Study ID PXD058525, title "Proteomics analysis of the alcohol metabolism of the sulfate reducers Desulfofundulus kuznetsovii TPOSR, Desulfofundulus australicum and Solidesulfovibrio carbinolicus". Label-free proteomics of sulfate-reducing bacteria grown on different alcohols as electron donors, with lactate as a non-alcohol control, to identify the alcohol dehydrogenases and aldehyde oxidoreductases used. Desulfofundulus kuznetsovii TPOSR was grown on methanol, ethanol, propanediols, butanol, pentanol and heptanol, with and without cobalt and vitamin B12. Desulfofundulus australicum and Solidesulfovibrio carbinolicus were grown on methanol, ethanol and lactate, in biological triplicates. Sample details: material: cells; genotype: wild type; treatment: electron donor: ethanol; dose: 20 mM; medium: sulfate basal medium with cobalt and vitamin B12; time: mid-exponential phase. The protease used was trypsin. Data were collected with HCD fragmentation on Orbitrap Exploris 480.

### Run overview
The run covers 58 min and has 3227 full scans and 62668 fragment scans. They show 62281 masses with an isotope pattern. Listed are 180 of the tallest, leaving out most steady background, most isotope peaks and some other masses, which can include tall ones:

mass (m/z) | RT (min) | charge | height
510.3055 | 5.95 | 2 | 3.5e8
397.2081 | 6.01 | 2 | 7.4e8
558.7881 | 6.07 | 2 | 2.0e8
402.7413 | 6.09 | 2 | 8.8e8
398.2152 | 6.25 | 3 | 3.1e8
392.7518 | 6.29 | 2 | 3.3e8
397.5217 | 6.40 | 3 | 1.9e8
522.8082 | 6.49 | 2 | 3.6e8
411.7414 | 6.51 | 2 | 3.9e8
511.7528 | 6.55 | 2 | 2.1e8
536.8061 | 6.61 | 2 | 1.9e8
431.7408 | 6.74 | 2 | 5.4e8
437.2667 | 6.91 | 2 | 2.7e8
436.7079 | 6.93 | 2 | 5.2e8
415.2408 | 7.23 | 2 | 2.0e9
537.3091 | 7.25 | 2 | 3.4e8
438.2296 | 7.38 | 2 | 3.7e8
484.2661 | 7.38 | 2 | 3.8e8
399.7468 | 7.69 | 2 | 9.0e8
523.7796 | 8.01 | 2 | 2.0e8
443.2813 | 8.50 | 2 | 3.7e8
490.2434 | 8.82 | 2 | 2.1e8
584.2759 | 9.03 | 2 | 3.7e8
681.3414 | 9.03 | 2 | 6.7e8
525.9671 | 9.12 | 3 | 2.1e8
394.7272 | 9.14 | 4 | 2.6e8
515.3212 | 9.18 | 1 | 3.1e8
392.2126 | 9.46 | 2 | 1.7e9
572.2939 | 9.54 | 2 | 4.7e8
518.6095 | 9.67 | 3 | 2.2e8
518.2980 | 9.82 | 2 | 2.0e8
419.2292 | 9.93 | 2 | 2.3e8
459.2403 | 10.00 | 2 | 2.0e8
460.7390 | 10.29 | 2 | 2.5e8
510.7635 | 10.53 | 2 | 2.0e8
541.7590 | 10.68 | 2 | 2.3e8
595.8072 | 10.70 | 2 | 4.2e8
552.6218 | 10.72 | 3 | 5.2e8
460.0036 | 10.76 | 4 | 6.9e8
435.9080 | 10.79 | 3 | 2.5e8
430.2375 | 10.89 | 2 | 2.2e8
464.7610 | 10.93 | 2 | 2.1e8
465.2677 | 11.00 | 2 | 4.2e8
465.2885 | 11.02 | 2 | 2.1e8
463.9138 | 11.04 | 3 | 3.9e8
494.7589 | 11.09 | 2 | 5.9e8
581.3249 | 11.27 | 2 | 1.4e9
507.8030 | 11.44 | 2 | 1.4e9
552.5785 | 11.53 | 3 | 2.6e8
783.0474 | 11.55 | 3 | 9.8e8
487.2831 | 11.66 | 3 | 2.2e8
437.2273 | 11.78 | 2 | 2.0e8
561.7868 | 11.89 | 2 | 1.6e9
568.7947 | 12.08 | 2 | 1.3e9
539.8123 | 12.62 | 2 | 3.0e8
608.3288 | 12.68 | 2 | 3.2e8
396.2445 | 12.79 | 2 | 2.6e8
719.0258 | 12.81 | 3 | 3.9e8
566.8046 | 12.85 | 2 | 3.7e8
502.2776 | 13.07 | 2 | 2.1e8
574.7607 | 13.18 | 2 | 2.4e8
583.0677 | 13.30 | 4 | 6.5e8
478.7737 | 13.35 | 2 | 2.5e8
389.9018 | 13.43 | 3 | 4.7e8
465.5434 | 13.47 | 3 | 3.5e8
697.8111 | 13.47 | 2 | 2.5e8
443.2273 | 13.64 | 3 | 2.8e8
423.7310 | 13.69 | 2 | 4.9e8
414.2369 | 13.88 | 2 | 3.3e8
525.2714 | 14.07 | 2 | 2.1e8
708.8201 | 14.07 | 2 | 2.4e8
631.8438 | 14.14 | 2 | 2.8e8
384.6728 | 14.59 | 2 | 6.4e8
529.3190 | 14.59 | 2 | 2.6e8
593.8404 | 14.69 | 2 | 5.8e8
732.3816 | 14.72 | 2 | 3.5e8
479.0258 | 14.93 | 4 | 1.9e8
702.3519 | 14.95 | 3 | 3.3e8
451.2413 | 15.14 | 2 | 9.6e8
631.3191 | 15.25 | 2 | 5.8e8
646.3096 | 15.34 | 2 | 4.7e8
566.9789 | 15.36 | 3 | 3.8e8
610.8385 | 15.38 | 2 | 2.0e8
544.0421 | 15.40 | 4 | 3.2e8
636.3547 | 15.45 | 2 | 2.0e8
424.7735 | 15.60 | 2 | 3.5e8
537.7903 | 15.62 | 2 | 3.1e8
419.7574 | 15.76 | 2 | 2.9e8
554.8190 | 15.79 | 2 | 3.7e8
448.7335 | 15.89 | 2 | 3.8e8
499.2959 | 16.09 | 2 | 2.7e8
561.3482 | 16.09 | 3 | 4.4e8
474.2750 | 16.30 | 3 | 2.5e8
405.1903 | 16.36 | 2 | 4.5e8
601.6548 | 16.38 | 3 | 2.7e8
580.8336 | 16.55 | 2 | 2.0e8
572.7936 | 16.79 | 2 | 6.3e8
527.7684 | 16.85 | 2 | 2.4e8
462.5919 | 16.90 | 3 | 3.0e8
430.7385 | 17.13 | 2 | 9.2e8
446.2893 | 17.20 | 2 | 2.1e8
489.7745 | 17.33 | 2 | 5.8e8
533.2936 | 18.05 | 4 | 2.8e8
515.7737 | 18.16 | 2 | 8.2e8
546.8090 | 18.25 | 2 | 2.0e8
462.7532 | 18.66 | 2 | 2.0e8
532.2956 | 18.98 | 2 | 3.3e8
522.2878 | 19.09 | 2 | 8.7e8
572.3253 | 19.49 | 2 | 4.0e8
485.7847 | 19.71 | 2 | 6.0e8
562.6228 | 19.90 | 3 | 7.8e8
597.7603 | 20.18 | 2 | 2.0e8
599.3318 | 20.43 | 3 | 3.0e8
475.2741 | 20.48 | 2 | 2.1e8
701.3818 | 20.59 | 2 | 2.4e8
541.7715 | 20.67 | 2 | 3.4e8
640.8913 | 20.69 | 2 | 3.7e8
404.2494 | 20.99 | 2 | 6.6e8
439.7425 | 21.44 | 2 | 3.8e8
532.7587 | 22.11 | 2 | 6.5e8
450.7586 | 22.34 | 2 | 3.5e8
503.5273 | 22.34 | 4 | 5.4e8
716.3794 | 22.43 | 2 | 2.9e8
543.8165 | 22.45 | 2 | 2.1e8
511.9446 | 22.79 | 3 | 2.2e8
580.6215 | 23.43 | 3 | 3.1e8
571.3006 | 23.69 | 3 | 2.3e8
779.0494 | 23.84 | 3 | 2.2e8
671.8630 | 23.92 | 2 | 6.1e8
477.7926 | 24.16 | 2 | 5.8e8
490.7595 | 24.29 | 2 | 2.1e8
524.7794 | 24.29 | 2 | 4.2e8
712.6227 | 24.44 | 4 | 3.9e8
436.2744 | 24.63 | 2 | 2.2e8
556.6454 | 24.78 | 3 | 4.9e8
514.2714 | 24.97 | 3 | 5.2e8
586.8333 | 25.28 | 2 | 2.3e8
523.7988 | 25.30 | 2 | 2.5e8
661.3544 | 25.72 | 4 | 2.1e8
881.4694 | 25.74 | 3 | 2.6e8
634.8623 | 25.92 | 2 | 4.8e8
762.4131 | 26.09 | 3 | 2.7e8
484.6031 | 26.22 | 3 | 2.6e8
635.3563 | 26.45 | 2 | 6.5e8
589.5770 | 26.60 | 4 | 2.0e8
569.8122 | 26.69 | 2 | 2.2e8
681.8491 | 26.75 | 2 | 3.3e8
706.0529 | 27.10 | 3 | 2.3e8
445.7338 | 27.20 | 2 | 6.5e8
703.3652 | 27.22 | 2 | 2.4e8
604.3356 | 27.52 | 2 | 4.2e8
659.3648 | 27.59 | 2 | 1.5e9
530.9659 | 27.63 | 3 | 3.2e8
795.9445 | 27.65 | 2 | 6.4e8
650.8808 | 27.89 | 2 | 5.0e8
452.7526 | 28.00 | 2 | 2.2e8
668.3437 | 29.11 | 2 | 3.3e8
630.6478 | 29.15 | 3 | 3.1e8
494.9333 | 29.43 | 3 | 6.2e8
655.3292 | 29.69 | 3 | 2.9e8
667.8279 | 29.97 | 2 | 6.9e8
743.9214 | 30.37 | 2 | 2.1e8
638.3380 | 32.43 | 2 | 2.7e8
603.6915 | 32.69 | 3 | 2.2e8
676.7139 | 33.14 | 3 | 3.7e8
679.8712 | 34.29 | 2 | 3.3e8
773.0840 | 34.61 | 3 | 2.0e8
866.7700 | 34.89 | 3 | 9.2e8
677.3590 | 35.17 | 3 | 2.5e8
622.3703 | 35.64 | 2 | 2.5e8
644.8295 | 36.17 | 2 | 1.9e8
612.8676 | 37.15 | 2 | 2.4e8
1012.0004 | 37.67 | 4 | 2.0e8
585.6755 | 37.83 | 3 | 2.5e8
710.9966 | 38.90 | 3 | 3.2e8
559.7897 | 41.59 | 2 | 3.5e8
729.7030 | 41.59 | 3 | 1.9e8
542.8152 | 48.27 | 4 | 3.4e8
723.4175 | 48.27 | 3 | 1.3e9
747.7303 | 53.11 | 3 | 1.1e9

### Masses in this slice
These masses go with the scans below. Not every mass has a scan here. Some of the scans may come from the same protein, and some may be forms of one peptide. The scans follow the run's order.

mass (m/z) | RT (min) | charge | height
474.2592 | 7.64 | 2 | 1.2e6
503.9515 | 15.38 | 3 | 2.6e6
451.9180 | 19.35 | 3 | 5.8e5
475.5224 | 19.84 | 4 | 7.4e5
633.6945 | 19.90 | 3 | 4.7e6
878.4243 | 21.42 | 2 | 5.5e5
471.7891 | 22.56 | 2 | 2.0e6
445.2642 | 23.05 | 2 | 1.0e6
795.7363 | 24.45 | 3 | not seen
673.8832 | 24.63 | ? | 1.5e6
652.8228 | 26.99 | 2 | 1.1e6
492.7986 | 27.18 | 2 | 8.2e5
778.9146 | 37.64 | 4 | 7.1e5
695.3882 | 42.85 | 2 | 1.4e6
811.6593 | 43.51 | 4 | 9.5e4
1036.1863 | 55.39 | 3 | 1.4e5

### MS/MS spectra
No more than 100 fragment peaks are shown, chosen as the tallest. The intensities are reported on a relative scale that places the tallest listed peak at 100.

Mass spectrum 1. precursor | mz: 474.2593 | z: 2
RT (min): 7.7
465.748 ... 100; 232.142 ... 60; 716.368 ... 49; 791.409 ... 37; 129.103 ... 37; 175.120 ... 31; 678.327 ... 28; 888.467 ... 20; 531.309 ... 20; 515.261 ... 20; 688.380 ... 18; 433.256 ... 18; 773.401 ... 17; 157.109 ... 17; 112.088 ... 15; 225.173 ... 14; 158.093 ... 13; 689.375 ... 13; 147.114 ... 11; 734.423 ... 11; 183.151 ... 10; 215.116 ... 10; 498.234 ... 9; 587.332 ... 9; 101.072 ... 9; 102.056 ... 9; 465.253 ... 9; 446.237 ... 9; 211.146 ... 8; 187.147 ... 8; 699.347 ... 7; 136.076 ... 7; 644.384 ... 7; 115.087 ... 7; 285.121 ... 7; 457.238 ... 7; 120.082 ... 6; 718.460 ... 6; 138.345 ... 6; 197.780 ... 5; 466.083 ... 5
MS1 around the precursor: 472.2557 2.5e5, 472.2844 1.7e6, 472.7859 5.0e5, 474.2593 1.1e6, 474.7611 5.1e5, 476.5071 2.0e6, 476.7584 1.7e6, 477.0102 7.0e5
ID: RIYPGEGR
Conf.: near certain, 99%
Source protein: VOC family protein (C3Y92_18500, A0A4P6HSF0, Solidesulfovibrio carbinolicus)
Marked peaks: imm. E (102.056); imm. R-NH3 (112.088); imm. Y (136.076); y(1)-H2O+ (157.109); y(1)-NH3+ (158.093); y(1)+ (175.120); y(2)-NH3+ (215.116); y(2)+ (232.142); b(3)+ (433.256); p-H2O++ (465.253); p-NH3++ (465.748); y(5)-NH3+ (498.234); y(5)+ (515.261); b(5)+ (587.332); y(6)+ (678.327); a(6)+ (688.380); b(6)-NH3+ (699.347); b(6)+ (716.368); b(7)+ (773.401); y(7)+ (791.409)

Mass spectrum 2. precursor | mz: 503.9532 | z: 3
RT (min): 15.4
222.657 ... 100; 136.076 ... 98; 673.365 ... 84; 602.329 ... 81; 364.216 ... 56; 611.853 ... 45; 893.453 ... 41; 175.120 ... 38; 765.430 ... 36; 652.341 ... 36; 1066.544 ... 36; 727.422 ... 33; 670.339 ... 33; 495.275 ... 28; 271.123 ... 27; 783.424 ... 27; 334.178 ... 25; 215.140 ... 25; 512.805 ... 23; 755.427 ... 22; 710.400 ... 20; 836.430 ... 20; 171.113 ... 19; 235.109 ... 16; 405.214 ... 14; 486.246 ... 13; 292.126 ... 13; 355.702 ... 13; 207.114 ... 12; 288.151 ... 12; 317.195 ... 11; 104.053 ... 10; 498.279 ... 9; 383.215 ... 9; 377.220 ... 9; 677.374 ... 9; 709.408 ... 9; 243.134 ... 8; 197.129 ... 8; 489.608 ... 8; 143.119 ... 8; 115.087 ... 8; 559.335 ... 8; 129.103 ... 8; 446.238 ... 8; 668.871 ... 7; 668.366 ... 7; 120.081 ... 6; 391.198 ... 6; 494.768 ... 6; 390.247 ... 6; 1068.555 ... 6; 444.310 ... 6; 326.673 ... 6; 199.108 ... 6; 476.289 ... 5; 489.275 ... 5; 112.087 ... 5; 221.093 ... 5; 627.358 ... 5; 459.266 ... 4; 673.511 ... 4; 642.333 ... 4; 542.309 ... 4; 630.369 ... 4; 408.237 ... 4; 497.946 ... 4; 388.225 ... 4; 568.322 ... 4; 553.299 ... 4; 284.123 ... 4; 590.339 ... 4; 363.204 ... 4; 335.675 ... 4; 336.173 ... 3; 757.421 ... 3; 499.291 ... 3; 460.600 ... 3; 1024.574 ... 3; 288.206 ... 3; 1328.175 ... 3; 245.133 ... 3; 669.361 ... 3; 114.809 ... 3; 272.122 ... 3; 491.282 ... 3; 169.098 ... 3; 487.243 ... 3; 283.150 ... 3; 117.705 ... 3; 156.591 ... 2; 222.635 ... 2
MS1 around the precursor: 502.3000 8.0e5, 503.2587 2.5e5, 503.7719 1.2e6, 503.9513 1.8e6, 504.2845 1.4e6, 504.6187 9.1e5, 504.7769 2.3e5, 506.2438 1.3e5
ID: MRPTPSLPADIRR
Conf.: near certain, 99%
Source protein: FAD/FMN-containing dehydrogenase (C3Y92_16720, A0A4P6HTL0, Solidesulfovibrio carbinolicus)
Marked peaks: imm. M (104.053); imm. R-NH3 (112.087); y(1)+ (175.120); y(3)++ (222.657); b(2)-NH3+ (271.123); b(5)-H2O++ (283.150); b(2)+ (288.151); b(6)++ (335.675); y(6)-NH3++ (355.702); y(6)++ (364.216); b(7)-H2O++ (383.215); y(11)+++ (408.237); y(3)+ (444.310); b(4)+ (486.246); p-H2O+++ (497.946); p-NH3+++ (498.279); y(9)++ (512.805); y(4)-NH3+ (542.309); y(4)+ (559.335); y(11)++ (611.853); y(5)+ (630.369); b(12)++ (668.366); b(12)++ isotope (668.871); b(6)+ (670.339); y(6)-H2O+ (709.408); y(6)-NH3+ (710.400); y(6)+ (727.422); p++ (755.427); b(7)+ (783.424); b(10)+ (1066.544)

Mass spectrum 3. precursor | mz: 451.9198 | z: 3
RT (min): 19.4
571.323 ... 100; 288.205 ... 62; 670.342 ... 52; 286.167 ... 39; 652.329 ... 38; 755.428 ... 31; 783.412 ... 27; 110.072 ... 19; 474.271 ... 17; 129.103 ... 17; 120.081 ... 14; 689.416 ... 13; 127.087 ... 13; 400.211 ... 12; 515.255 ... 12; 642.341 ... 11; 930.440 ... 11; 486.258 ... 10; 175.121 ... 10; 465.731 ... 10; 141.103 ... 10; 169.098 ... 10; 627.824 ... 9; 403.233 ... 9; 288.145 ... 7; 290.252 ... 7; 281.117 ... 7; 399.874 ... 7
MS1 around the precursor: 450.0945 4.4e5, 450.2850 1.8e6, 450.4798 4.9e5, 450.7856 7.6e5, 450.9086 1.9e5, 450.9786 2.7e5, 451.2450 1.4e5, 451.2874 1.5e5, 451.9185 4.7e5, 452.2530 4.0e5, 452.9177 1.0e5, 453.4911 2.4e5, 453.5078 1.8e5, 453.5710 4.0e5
Compared with scan 2, the neutral mass is about 156.10 Da lighter. Recurring here: that scan's b(2)+, b(4)+, b(6)+, b(7)+ and y(1)+. Moved by the same mass, divided by the ion's charge: scan 2's y(3)+ to 288.205 (y(2)+ here), y(4)+ to 403.233 (y(3)+ here), y(5)+ to 474.271 (y(4)+ here), y(6)+ to 571.323 (y(5)+ here), y(6)++ to 286.167 (y(5)++ here).
ID: MRPTPSLPADIR
Conf.: near certain, 99%
Source protein: FAD/FMN-containing dehydrogenase (C3Y92_16720, A0A4P6HTL0, Solidesulfovibrio carbinolicus)
Marked peaks: internal PA-CO (141.103); internal PA (169.098); y(1)+ (175.121); y(5)++ (286.167); b(2)+ (288.145); y(2)+ (288.205); y(3)+ (403.233); y(4)+ (474.271); b(4)+ (486.258); y(5)+ (571.323); a(6)+ (642.341); b(6)-H2O+ (652.329); b(6)+ (670.342); a(7)+ (755.428); b(7)+ (783.412)

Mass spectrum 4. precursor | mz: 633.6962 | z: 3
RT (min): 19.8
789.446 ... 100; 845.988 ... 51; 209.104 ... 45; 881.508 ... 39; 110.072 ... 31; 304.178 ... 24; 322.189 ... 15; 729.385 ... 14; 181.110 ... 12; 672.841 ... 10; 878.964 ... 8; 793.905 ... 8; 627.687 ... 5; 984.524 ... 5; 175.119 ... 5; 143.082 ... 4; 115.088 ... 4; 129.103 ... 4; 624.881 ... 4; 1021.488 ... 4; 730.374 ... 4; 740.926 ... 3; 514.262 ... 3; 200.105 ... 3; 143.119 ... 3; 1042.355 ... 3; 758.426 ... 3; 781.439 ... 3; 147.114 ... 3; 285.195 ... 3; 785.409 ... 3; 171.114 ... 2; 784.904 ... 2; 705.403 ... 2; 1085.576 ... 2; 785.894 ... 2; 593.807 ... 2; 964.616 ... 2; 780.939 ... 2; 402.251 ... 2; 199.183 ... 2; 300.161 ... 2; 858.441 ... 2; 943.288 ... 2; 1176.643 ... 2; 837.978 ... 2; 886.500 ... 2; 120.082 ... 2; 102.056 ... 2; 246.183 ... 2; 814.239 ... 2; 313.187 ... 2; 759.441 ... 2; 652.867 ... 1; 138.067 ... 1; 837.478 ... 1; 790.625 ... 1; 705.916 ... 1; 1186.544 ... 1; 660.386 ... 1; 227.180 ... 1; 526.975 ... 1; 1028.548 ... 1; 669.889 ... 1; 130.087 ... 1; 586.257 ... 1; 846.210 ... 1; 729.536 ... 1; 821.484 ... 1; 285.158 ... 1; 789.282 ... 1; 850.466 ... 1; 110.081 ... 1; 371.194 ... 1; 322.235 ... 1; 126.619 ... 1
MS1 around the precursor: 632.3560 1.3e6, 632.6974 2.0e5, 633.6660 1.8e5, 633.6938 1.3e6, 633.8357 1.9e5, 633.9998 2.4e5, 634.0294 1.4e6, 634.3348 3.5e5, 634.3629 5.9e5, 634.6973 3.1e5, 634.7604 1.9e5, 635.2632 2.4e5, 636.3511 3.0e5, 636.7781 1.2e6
ID: HALPAAVVRPENLEQVR
Conf.: near certain, 99%
Source protein: FAD/FMN-containing dehydrogenase (C3Y92_16720, A0A4P6HTL0, Solidesulfovibrio carbinolicus)
Marked peaks: imm. E (102.056); imm. H (110.072); internal AA-CO (115.088); internal AA (143.082); internal AV-CO (143.119); internal AV (171.114); y(1)+ (175.119); a(2)+ (181.110); b(2)+ (209.104); b(3)-H2O+ (304.178); b(3)+ (322.189); y(6)-NH3++ (371.194); y(3)+ (402.251); y(4)-NH3+ (514.262); p-H2O+++ (627.687); b(7)+ (660.386); y(11)++ (669.889); y(12)++ (705.403); y(13)++ (740.926); y(6)+ (758.426); b(8)+ (759.441); y(14)-NH3++ (780.939); y(14)-NH3++ isotope (781.439); y(14)++ (789.446); y(15)-NH3++ (837.478); y(15)-NH3++ isotope (837.978); y(15)++ (845.988); y(16)++ (881.508); y(8)+ (984.524)

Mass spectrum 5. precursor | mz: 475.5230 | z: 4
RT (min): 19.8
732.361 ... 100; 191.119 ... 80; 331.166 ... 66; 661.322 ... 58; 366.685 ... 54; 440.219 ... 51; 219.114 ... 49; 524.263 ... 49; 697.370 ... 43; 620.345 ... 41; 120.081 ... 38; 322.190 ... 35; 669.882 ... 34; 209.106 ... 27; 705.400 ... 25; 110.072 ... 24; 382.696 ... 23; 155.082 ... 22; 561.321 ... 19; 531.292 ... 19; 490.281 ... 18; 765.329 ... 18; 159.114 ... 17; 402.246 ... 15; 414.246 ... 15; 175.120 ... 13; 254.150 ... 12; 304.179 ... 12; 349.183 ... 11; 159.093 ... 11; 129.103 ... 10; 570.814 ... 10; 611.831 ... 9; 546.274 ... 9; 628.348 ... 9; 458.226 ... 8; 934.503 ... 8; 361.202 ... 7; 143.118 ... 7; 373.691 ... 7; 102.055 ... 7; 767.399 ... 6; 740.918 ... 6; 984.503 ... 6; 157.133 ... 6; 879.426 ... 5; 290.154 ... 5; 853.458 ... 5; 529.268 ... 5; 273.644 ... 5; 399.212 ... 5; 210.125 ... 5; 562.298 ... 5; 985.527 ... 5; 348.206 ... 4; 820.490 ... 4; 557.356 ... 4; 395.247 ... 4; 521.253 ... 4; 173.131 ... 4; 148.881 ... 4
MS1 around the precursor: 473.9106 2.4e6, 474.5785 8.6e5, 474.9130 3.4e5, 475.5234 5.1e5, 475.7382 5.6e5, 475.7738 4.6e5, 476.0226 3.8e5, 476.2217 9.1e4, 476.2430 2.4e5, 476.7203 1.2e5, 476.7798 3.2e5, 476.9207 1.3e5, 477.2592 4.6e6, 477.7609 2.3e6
The same neutral mass as scan 4, at another charge and at about the same time. Recurring here: scan 4's b(2)+, b(3)+, y(1)+, y(3)+, y(8)+, y(11)++, y(12)++ and y(13)++.
ID: HALPAAVVRPENLEQVR
Conf.: near certain, 99%
Source protein: FAD/FMN-containing dehydrogenase (C3Y92_16720, A0A4P6HTL0, Solidesulfovibrio carbinolicus)
Marked peaks: imm. E (102.055); imm. H (110.072); y(1)+ (175.120); b(2)+ (209.106); b(4)++ (210.125); b(3)-H2O+ (304.179); b(3)+ (322.190); y(3)+ (402.246); b(5)+ (490.281); y(4)+ (531.292); b(6)+ (561.321); y(9)-NH3++ (562.298); y(9)++ (570.814); y(10)-NH3++ (611.831); y(10)++ (620.345); b(12)++ (628.348); y(11)++ (669.882); y(12)++ (705.400); y(13)++ (740.918); y(8)+ (984.503)
Likely interfering peptide: AFAHYRW (2+), giving b(2)+ (219.114); b(3)+ (290.154); y(2)+ (361.202); y(3)+ (524.263); y(4)+ (661.322); y(5)+ (732.361); y(6)+ (879.426)

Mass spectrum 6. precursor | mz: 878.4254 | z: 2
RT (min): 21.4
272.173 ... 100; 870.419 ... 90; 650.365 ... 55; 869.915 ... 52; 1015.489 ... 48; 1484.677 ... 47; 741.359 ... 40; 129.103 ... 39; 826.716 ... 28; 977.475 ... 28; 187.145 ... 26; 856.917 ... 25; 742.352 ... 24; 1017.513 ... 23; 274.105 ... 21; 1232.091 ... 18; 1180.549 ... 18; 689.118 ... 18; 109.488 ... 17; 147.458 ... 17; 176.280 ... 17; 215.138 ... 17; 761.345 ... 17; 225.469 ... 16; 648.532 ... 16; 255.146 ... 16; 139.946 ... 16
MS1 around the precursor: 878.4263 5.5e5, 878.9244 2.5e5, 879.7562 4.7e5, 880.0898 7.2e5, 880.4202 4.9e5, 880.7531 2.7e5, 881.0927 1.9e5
ID: RAATPEDEEAVWEPR
Conf.: toss-up, 60%
Source protein: FAD/FMN-containing dehydrogenase (C3Y92_16720, A0A4P6HTL0, Solidesulfovibrio carbinolicus), if the peptide is right
Marked peaks: y(2)-NH3+ (255.146); y(2)+ (272.173); b(7)+ (741.359); p-NH3++ (869.915); p-NH3++ isotope (870.419); y(8)+ (1015.489); b(13)+ (1484.677)

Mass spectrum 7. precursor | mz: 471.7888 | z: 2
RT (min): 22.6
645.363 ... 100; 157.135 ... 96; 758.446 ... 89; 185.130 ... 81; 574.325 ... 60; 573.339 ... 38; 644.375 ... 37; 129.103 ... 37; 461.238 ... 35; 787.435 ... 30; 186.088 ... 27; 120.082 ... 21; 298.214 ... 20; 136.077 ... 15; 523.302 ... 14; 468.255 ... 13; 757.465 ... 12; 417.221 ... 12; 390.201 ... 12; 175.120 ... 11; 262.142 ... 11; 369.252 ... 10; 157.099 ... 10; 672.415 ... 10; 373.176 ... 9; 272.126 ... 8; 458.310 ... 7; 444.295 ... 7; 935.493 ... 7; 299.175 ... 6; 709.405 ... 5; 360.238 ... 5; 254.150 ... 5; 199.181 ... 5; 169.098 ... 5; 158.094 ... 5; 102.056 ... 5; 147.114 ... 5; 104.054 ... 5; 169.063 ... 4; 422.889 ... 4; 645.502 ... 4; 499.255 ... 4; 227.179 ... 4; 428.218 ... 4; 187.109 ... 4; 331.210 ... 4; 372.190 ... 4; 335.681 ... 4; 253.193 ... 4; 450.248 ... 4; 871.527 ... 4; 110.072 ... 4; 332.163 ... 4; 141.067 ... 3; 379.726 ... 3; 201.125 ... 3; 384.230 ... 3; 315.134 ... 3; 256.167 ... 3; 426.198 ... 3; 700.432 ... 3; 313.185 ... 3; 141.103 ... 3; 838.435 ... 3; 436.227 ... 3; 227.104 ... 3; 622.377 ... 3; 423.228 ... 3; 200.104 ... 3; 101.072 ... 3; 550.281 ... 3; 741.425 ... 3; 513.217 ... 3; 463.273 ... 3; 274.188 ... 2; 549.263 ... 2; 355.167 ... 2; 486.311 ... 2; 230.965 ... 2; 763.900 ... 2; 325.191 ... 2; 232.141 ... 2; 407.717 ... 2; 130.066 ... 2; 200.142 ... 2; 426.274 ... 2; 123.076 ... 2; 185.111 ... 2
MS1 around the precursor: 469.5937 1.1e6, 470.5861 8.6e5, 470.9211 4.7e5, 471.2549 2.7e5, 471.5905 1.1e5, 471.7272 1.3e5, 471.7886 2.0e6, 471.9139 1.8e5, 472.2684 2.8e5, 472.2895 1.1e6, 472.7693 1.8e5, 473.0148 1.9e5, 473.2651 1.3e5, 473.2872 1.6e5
ID: ALLALAQDK
Conf.: near certain, 99%
Source protein: FAD/FMN-containing dehydrogenase (C3Y92_16720, A0A4P6HTL0, Solidesulfovibrio carbinolicus)
Marked peaks: imm. Q (101.072); y(1)-H2O+ (129.103); y(1)+ (147.114); a(2)+ (157.135); b(2)+ (185.130); internal LL-CO (199.181); internal AQ (200.104); internal LL (227.179); internal ALA (256.167); y(2)+ (262.142); b(3)+ (298.214); internal AQD (315.134); b(4)+ (369.252); y(3)-H2O+ (372.190); y(3)-NH3+ (373.176); y(7)++ (379.726); internal ALAQ (384.230); y(3)+ (390.201); internal LAQD (428.218); y(4)+ (461.238); p-NH3++ (463.273); y(5)+ (574.325); y(6)+ (645.363); y(7)-NH3+ (741.425); y(7)+ (758.446); y(8)+ (871.527)

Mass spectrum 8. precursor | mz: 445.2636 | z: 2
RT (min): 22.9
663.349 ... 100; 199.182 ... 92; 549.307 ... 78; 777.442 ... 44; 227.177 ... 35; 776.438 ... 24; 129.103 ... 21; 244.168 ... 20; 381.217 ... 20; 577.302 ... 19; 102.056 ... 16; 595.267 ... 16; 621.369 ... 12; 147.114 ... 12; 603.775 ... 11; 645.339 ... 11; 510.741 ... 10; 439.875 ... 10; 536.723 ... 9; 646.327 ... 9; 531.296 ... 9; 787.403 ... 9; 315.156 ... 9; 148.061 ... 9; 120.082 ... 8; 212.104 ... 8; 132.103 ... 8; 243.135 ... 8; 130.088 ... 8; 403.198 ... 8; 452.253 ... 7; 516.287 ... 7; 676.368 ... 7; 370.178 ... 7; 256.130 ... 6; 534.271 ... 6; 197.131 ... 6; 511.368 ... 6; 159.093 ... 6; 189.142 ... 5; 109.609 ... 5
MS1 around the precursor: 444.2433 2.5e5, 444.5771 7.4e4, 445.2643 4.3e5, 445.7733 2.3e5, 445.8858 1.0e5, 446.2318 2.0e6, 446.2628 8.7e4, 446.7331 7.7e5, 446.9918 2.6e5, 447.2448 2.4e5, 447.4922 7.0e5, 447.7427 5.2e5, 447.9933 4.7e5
ID: LLNPASFK
Conf.: near certain, 99%
Source protein: FAD/FMN-containing dehydrogenase (C3Y92_16720, A0A4P6HTL0, Solidesulfovibrio carbinolicus)
Marked peaks: imm. F (120.082); y(1)-H2O+ (129.103); y(1)-NH3+ (130.088); y(1)+ (147.114); a(2)+ (199.182); internal NP (212.104); b(2)+ (227.177); internal PAS (256.130); y(3)+ (381.217); internal PASF (403.198); y(4)+ (452.253); y(5)-H2O+ (531.296); y(5)+ (549.307); y(6)-H2O+ (645.339); y(6)-NH3+ (646.327); y(6)+ (663.349); y(7)+ (776.438)

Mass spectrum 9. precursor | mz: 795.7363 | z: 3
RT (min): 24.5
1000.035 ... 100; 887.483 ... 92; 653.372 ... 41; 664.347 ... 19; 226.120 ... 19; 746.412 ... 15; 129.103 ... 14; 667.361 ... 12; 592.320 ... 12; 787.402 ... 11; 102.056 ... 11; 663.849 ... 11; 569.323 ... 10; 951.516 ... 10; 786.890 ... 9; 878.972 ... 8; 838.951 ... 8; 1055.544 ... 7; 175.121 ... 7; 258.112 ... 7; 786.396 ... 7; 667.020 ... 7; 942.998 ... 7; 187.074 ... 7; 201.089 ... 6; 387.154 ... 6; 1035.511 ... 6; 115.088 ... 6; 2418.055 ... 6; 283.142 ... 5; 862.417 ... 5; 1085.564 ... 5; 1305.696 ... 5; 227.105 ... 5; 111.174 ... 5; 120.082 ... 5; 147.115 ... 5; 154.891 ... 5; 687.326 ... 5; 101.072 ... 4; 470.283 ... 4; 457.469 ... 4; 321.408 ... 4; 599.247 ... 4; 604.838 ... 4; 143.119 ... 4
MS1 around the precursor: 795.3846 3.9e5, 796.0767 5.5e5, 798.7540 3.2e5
ID: EGAEPQPGQWPAPTPTPLAERR
Conf.: very likely, 90%
Source protein: VOC family protein (C3Y92_18500, A0A4P6HSF0, Solidesulfovibrio carbinolicus)
Marked peaks: imm. Q (101.072); a(1)+ (102.056); y(1)+ (175.121); b(2)+ (187.074); internal AE (201.089); internal PQ (226.120); internal EP (227.105); b(3)+ (258.112); internal QPG (283.142); b(4)+ (387.154); y(8)++ (470.283); y(10)++ (569.323); y(11)++ (604.838); y(12)++ (653.372); y(13)++ (746.412); y(15)++ (838.951); y(16)-NH3++ (878.972); y(16)++ (887.483); y(17)-NH3++ (942.998); y(17)++ (951.516); y(18)++ (1000.035); y(19)-H2O++ (1055.544)

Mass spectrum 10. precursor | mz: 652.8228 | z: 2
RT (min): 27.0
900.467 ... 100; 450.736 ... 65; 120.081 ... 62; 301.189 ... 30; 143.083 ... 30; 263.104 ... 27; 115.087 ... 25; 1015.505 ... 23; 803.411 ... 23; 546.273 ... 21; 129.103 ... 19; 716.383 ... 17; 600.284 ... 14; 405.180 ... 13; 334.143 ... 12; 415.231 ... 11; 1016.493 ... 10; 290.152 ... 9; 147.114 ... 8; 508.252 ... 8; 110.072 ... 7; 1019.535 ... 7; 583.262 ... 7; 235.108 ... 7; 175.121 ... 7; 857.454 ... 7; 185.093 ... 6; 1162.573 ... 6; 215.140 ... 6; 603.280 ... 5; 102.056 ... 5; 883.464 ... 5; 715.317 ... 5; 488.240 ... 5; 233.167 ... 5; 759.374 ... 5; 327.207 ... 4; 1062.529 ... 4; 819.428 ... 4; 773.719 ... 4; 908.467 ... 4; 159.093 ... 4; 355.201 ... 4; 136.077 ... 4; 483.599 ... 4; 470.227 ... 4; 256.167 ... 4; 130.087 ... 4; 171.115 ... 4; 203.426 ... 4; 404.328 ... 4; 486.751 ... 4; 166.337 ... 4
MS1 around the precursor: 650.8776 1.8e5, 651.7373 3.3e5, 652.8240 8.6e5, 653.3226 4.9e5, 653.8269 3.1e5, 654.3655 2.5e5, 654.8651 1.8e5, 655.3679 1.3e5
ID: AAFDPSGIMNPGK
Conf.: near certain, 99%
Source protein: FAD/FMN-containing dehydrogenase (C3Y92_16720, A0A4P6HTL0, Solidesulfovibrio carbinolicus)
Marked peaks: a(2)+ (115.087); imm. F (120.081); y(1)-H2O+ (129.103); y(1)-NH3+ (130.087); b(2)+ (143.083); y(1)+ (147.114); internal GI (171.115); internal PS (185.093); internal FD-CO (235.108); internal FD (263.104); b(3)+ (290.152); y(3)+ (301.189); internal AFD (334.143); internal PSGI (355.201); b(4)+ (405.180); y(4)+ (415.231); y(9)++ (450.736); y(10)++ (508.252); y(5)+ (546.273); internal PSGIMN (600.284); y(7)+ (716.383); b(8)+ (759.374); y(8)+ (803.411); y(9)+ (900.467); y(10)+ (1015.505); y(11)+ (1162.573)

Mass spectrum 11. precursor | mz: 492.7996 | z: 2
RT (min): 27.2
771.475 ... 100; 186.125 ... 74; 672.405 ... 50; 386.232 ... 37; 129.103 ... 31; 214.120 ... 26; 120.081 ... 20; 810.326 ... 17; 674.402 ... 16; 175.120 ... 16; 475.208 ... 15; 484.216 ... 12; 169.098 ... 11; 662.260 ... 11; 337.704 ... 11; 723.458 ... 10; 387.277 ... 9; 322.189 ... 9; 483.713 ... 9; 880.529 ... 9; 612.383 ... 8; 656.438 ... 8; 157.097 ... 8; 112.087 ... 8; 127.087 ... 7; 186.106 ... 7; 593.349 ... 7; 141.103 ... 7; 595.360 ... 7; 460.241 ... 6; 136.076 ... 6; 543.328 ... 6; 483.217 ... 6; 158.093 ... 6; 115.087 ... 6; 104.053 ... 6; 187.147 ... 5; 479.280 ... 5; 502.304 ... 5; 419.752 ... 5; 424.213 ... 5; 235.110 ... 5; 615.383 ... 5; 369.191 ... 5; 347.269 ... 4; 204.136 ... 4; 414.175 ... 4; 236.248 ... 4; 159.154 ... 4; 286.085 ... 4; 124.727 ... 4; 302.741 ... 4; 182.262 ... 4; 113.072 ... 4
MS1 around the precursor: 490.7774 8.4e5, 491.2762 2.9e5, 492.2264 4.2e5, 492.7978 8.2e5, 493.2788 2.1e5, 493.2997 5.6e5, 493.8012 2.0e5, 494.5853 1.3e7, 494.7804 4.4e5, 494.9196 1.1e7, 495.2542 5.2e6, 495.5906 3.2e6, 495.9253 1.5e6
ID: NVVGLDLVR
Conf.: near certain, 99%
Source protein: FAD/FMN-containing dehydrogenase (C3Y92_16720, A0A4P6HTL0, Solidesulfovibrio carbinolicus)
Marked peaks: imm. R-NH3 (112.087); internal VG-CO (129.103); internal VG (157.097); y(1)-NH3+ (158.093); y(1)+ (175.120); a(2)+ (186.125); b(2)+ (214.120); y(3)+ (387.277); y(4)+ (502.304); y(5)+ (615.383); y(6)+ (672.405); y(7)+ (771.475)

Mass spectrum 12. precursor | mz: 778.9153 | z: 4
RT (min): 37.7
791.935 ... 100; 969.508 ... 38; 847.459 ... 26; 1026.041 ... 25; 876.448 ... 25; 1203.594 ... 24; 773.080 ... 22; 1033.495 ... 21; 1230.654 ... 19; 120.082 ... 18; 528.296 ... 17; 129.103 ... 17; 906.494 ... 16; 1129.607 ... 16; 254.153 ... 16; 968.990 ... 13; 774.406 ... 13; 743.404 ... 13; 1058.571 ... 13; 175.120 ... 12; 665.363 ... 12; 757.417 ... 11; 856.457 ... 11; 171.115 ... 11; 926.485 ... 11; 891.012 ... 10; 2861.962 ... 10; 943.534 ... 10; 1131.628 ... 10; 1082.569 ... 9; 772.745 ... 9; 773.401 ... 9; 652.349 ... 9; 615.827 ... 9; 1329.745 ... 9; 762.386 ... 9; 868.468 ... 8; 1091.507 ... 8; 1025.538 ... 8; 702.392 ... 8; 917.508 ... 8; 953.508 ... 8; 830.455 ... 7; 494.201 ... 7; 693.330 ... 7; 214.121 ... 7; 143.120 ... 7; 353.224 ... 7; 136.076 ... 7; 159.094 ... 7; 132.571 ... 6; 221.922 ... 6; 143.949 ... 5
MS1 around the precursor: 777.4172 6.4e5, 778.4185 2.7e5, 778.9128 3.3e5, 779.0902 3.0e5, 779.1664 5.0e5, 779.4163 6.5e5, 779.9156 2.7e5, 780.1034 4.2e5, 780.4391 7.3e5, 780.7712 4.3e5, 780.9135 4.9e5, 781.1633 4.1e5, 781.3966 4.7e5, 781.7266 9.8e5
ID: IKDIDADDFVAVVEPGVVTADLQAEAAGKR
Conf.: very likely, 90%
Source protein: FAD/FMN-containing dehydrogenase (C3Y92_16720, A0A4P6HTL0, Solidesulfovibrio carbinolicus)
Marked peaks: imm. F (120.082); internal VA-CO (143.120); internal VA (171.115); y(1)+ (175.120); internal PGV (254.153); y(16)+++ (528.296); y(12)++ (615.827); y(13)++ (665.363); y(7)+ (702.392); y(15)++ (743.404); p-H2O++++ (774.406); y(16)++ (791.935); y(8)+ (830.455); y(17)-H2O++ (847.459); y(17)++ (856.457); y(9)+ (943.534); b(9)+ (1033.495); y(10)+ (1058.571); y(11)+ (1129.607); b(11)+ (1203.594); y(12)+ (1230.654)

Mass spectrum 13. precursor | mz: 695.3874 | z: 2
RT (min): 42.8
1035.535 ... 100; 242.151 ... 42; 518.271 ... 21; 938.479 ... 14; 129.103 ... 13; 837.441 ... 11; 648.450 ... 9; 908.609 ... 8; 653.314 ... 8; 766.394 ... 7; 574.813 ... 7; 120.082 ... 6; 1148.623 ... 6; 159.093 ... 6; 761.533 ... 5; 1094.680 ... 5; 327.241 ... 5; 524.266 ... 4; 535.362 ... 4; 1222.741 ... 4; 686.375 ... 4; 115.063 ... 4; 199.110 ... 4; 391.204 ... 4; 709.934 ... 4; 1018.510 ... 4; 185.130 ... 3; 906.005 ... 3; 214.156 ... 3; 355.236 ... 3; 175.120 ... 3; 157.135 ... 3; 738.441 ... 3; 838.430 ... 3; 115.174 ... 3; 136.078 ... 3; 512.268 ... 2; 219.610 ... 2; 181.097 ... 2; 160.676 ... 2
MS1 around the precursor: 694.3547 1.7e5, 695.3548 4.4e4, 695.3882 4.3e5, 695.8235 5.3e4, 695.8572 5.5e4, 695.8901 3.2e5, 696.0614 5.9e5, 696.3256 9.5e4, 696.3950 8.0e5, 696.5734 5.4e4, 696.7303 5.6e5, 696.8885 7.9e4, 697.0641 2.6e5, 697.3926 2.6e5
ID: AGILPTALEFMAR
Conf.: near certain, 99%
Source protein: FAD/FMN-containing dehydrogenase (C3Y92_16720, A0A4P6HTL0, Solidesulfovibrio carbinolicus)
Marked peaks: imm. F (120.082); internal AL-CO (157.135); y(1)+ (175.120); internal PT-H2O (181.097); internal AL (185.130); internal PT (199.110); a(3)+ (214.156); b(3)+ (242.151); a(4)+ (327.241); b(4)+ (355.236); y(9)++ (518.271); y(4)+ (524.266); y(10)++ (574.813); y(5)+ (653.314); p-H2O++ (686.375); y(6)+ (766.394); y(7)+ (837.441); y(8)+ (938.479); y(9)-NH3+ (1018.510); y(9)+ (1035.535); y(10)+ (1148.623)

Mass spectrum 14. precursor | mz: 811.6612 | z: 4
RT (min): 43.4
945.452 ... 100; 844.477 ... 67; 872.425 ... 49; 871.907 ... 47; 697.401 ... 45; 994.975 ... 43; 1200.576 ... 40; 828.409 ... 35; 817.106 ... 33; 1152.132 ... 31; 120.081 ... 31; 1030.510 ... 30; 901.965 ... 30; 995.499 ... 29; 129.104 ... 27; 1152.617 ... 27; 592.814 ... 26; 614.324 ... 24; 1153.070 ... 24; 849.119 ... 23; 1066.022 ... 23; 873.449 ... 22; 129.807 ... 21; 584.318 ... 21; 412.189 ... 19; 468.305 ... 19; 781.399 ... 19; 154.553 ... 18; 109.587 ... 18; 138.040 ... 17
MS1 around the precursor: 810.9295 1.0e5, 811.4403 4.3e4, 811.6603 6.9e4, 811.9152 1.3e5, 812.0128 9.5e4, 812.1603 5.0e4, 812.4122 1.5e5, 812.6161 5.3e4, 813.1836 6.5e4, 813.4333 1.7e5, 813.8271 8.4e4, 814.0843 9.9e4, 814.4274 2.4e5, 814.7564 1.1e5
ID: RALENIFPGDAAVFSPEEMFVYGVDASRR
Conf.: very likely, 90%
Source protein: FAD/FMN-containing dehydrogenase (C3Y92_16720, A0A4P6HTL0, Solidesulfovibrio carbinolicus)
Marked peaks: imm. F (120.081); internal PGDAA (412.189); b(5)+ (584.318); b(11)++ (592.814); b(6)+ (697.401); y(14)++ (828.409); b(7)+ (844.477); y(15)++ (871.907); y(16)++ (945.452); y(17)++ (994.975); y(18)++ (1030.510); y(19)++ (1066.022); y(22)++ (1200.576)

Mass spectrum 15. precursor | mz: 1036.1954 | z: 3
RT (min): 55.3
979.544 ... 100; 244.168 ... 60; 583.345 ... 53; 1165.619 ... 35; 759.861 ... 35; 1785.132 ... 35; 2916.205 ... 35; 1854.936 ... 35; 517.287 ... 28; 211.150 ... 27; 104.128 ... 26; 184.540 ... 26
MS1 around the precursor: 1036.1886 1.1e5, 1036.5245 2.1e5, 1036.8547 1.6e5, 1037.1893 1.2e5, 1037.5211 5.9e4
ID: HYFLEISPTDMLAFFEWPAVEPIEPK
Conf.: toss-up, 60%
Source protein: VOC family protein (C3Y92_18500, A0A4P6HSF0, Solidesulfovibrio carbinolicus), if the peptide is right
Marked peaks: y(2)+ (244.168); y(5)+ (583.345); b(13)++ (759.861); y(9)+ (979.544); y(10)+ (1165.619)

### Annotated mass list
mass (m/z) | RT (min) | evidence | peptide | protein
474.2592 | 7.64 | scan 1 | RIYPGEGR | VOC family protein (A0A4P6HSF0)
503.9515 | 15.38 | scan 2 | MRPTPSLPADIRR | FAD/FMN-containing dehydrogenase (A0A4P6HTL0)
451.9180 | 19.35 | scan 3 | MRPTPSLPADIR | FAD/FMN-containing dehydrogenase (A0A4P6HTL0)
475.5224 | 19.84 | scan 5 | HALPAAVVRPENLEQVR | FAD/FMN-containing dehydrogenase (A0A4P6HTL0)
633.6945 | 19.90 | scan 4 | HALPAAVVRPENLEQVR | FAD/FMN-containing dehydrogenase (A0A4P6HTL0)
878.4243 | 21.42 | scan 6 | RAATPEDEEAVWEPR (uncertain) | FAD/FMN-containing dehydrogenase (A0A4P6HTL0), if the peptide is right
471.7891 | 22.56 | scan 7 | ALLALAQDK | FAD/FMN-containing dehydrogenase (A0A4P6HTL0)
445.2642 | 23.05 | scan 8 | LLNPASFK | FAD/FMN-containing dehydrogenase (A0A4P6HTL0)
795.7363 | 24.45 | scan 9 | EGAEPQPGQWPAPTPTPLAERR | VOC family protein (A0A4P6HSF0)
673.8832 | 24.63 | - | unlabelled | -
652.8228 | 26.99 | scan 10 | AAFDPSGIMNPGK | FAD/FMN-containing dehydrogenase (A0A4P6HTL0)
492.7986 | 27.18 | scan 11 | NVVGLDLVR | FAD/FMN-containing dehydrogenase (A0A4P6HTL0)
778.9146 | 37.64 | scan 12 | IKDIDADDFVAVVEPGVVTADLQAEAAGKR | FAD/FMN-containing dehydrogenase (A0A4P6HTL0)
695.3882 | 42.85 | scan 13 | AGILPTALEFMAR | FAD/FMN-containing dehydrogenase (A0A4P6HTL0)
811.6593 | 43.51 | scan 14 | RALENIFPGDAAVFSPEEMFVYGVDASRR | FAD/FMN-containing dehydrogenase (A0A4P6HTL0)
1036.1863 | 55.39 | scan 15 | HYFLEISPTDMLAFFEWPAVEPIEPK (uncertain) | VOC family protein (A0A4P6HSF0), if the peptide is right

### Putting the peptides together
- Scans 1 and 9: 2 peptides of VOC family protein (C3Y92_18500, A0A4P6HSF0, Solidesulfovibrio carbinolicus). These scans cover residues 156-184 of its 192 residues. Scan 15 may belong here too.
- Scans 2, 3, 4, 5, 7, 8, 10, 11, 12, 13 and 14: 10 peptides of FAD/FMN-containing dehydrogenase (C3Y92_16720, A0A4P6HTL0, Solidesulfovibrio carbinolicus). These scans cover residues 1-67, 101-130, 190-198, 247-259, 329-336 and 448-460 of its 462 residues. Scan 6 may belong here too.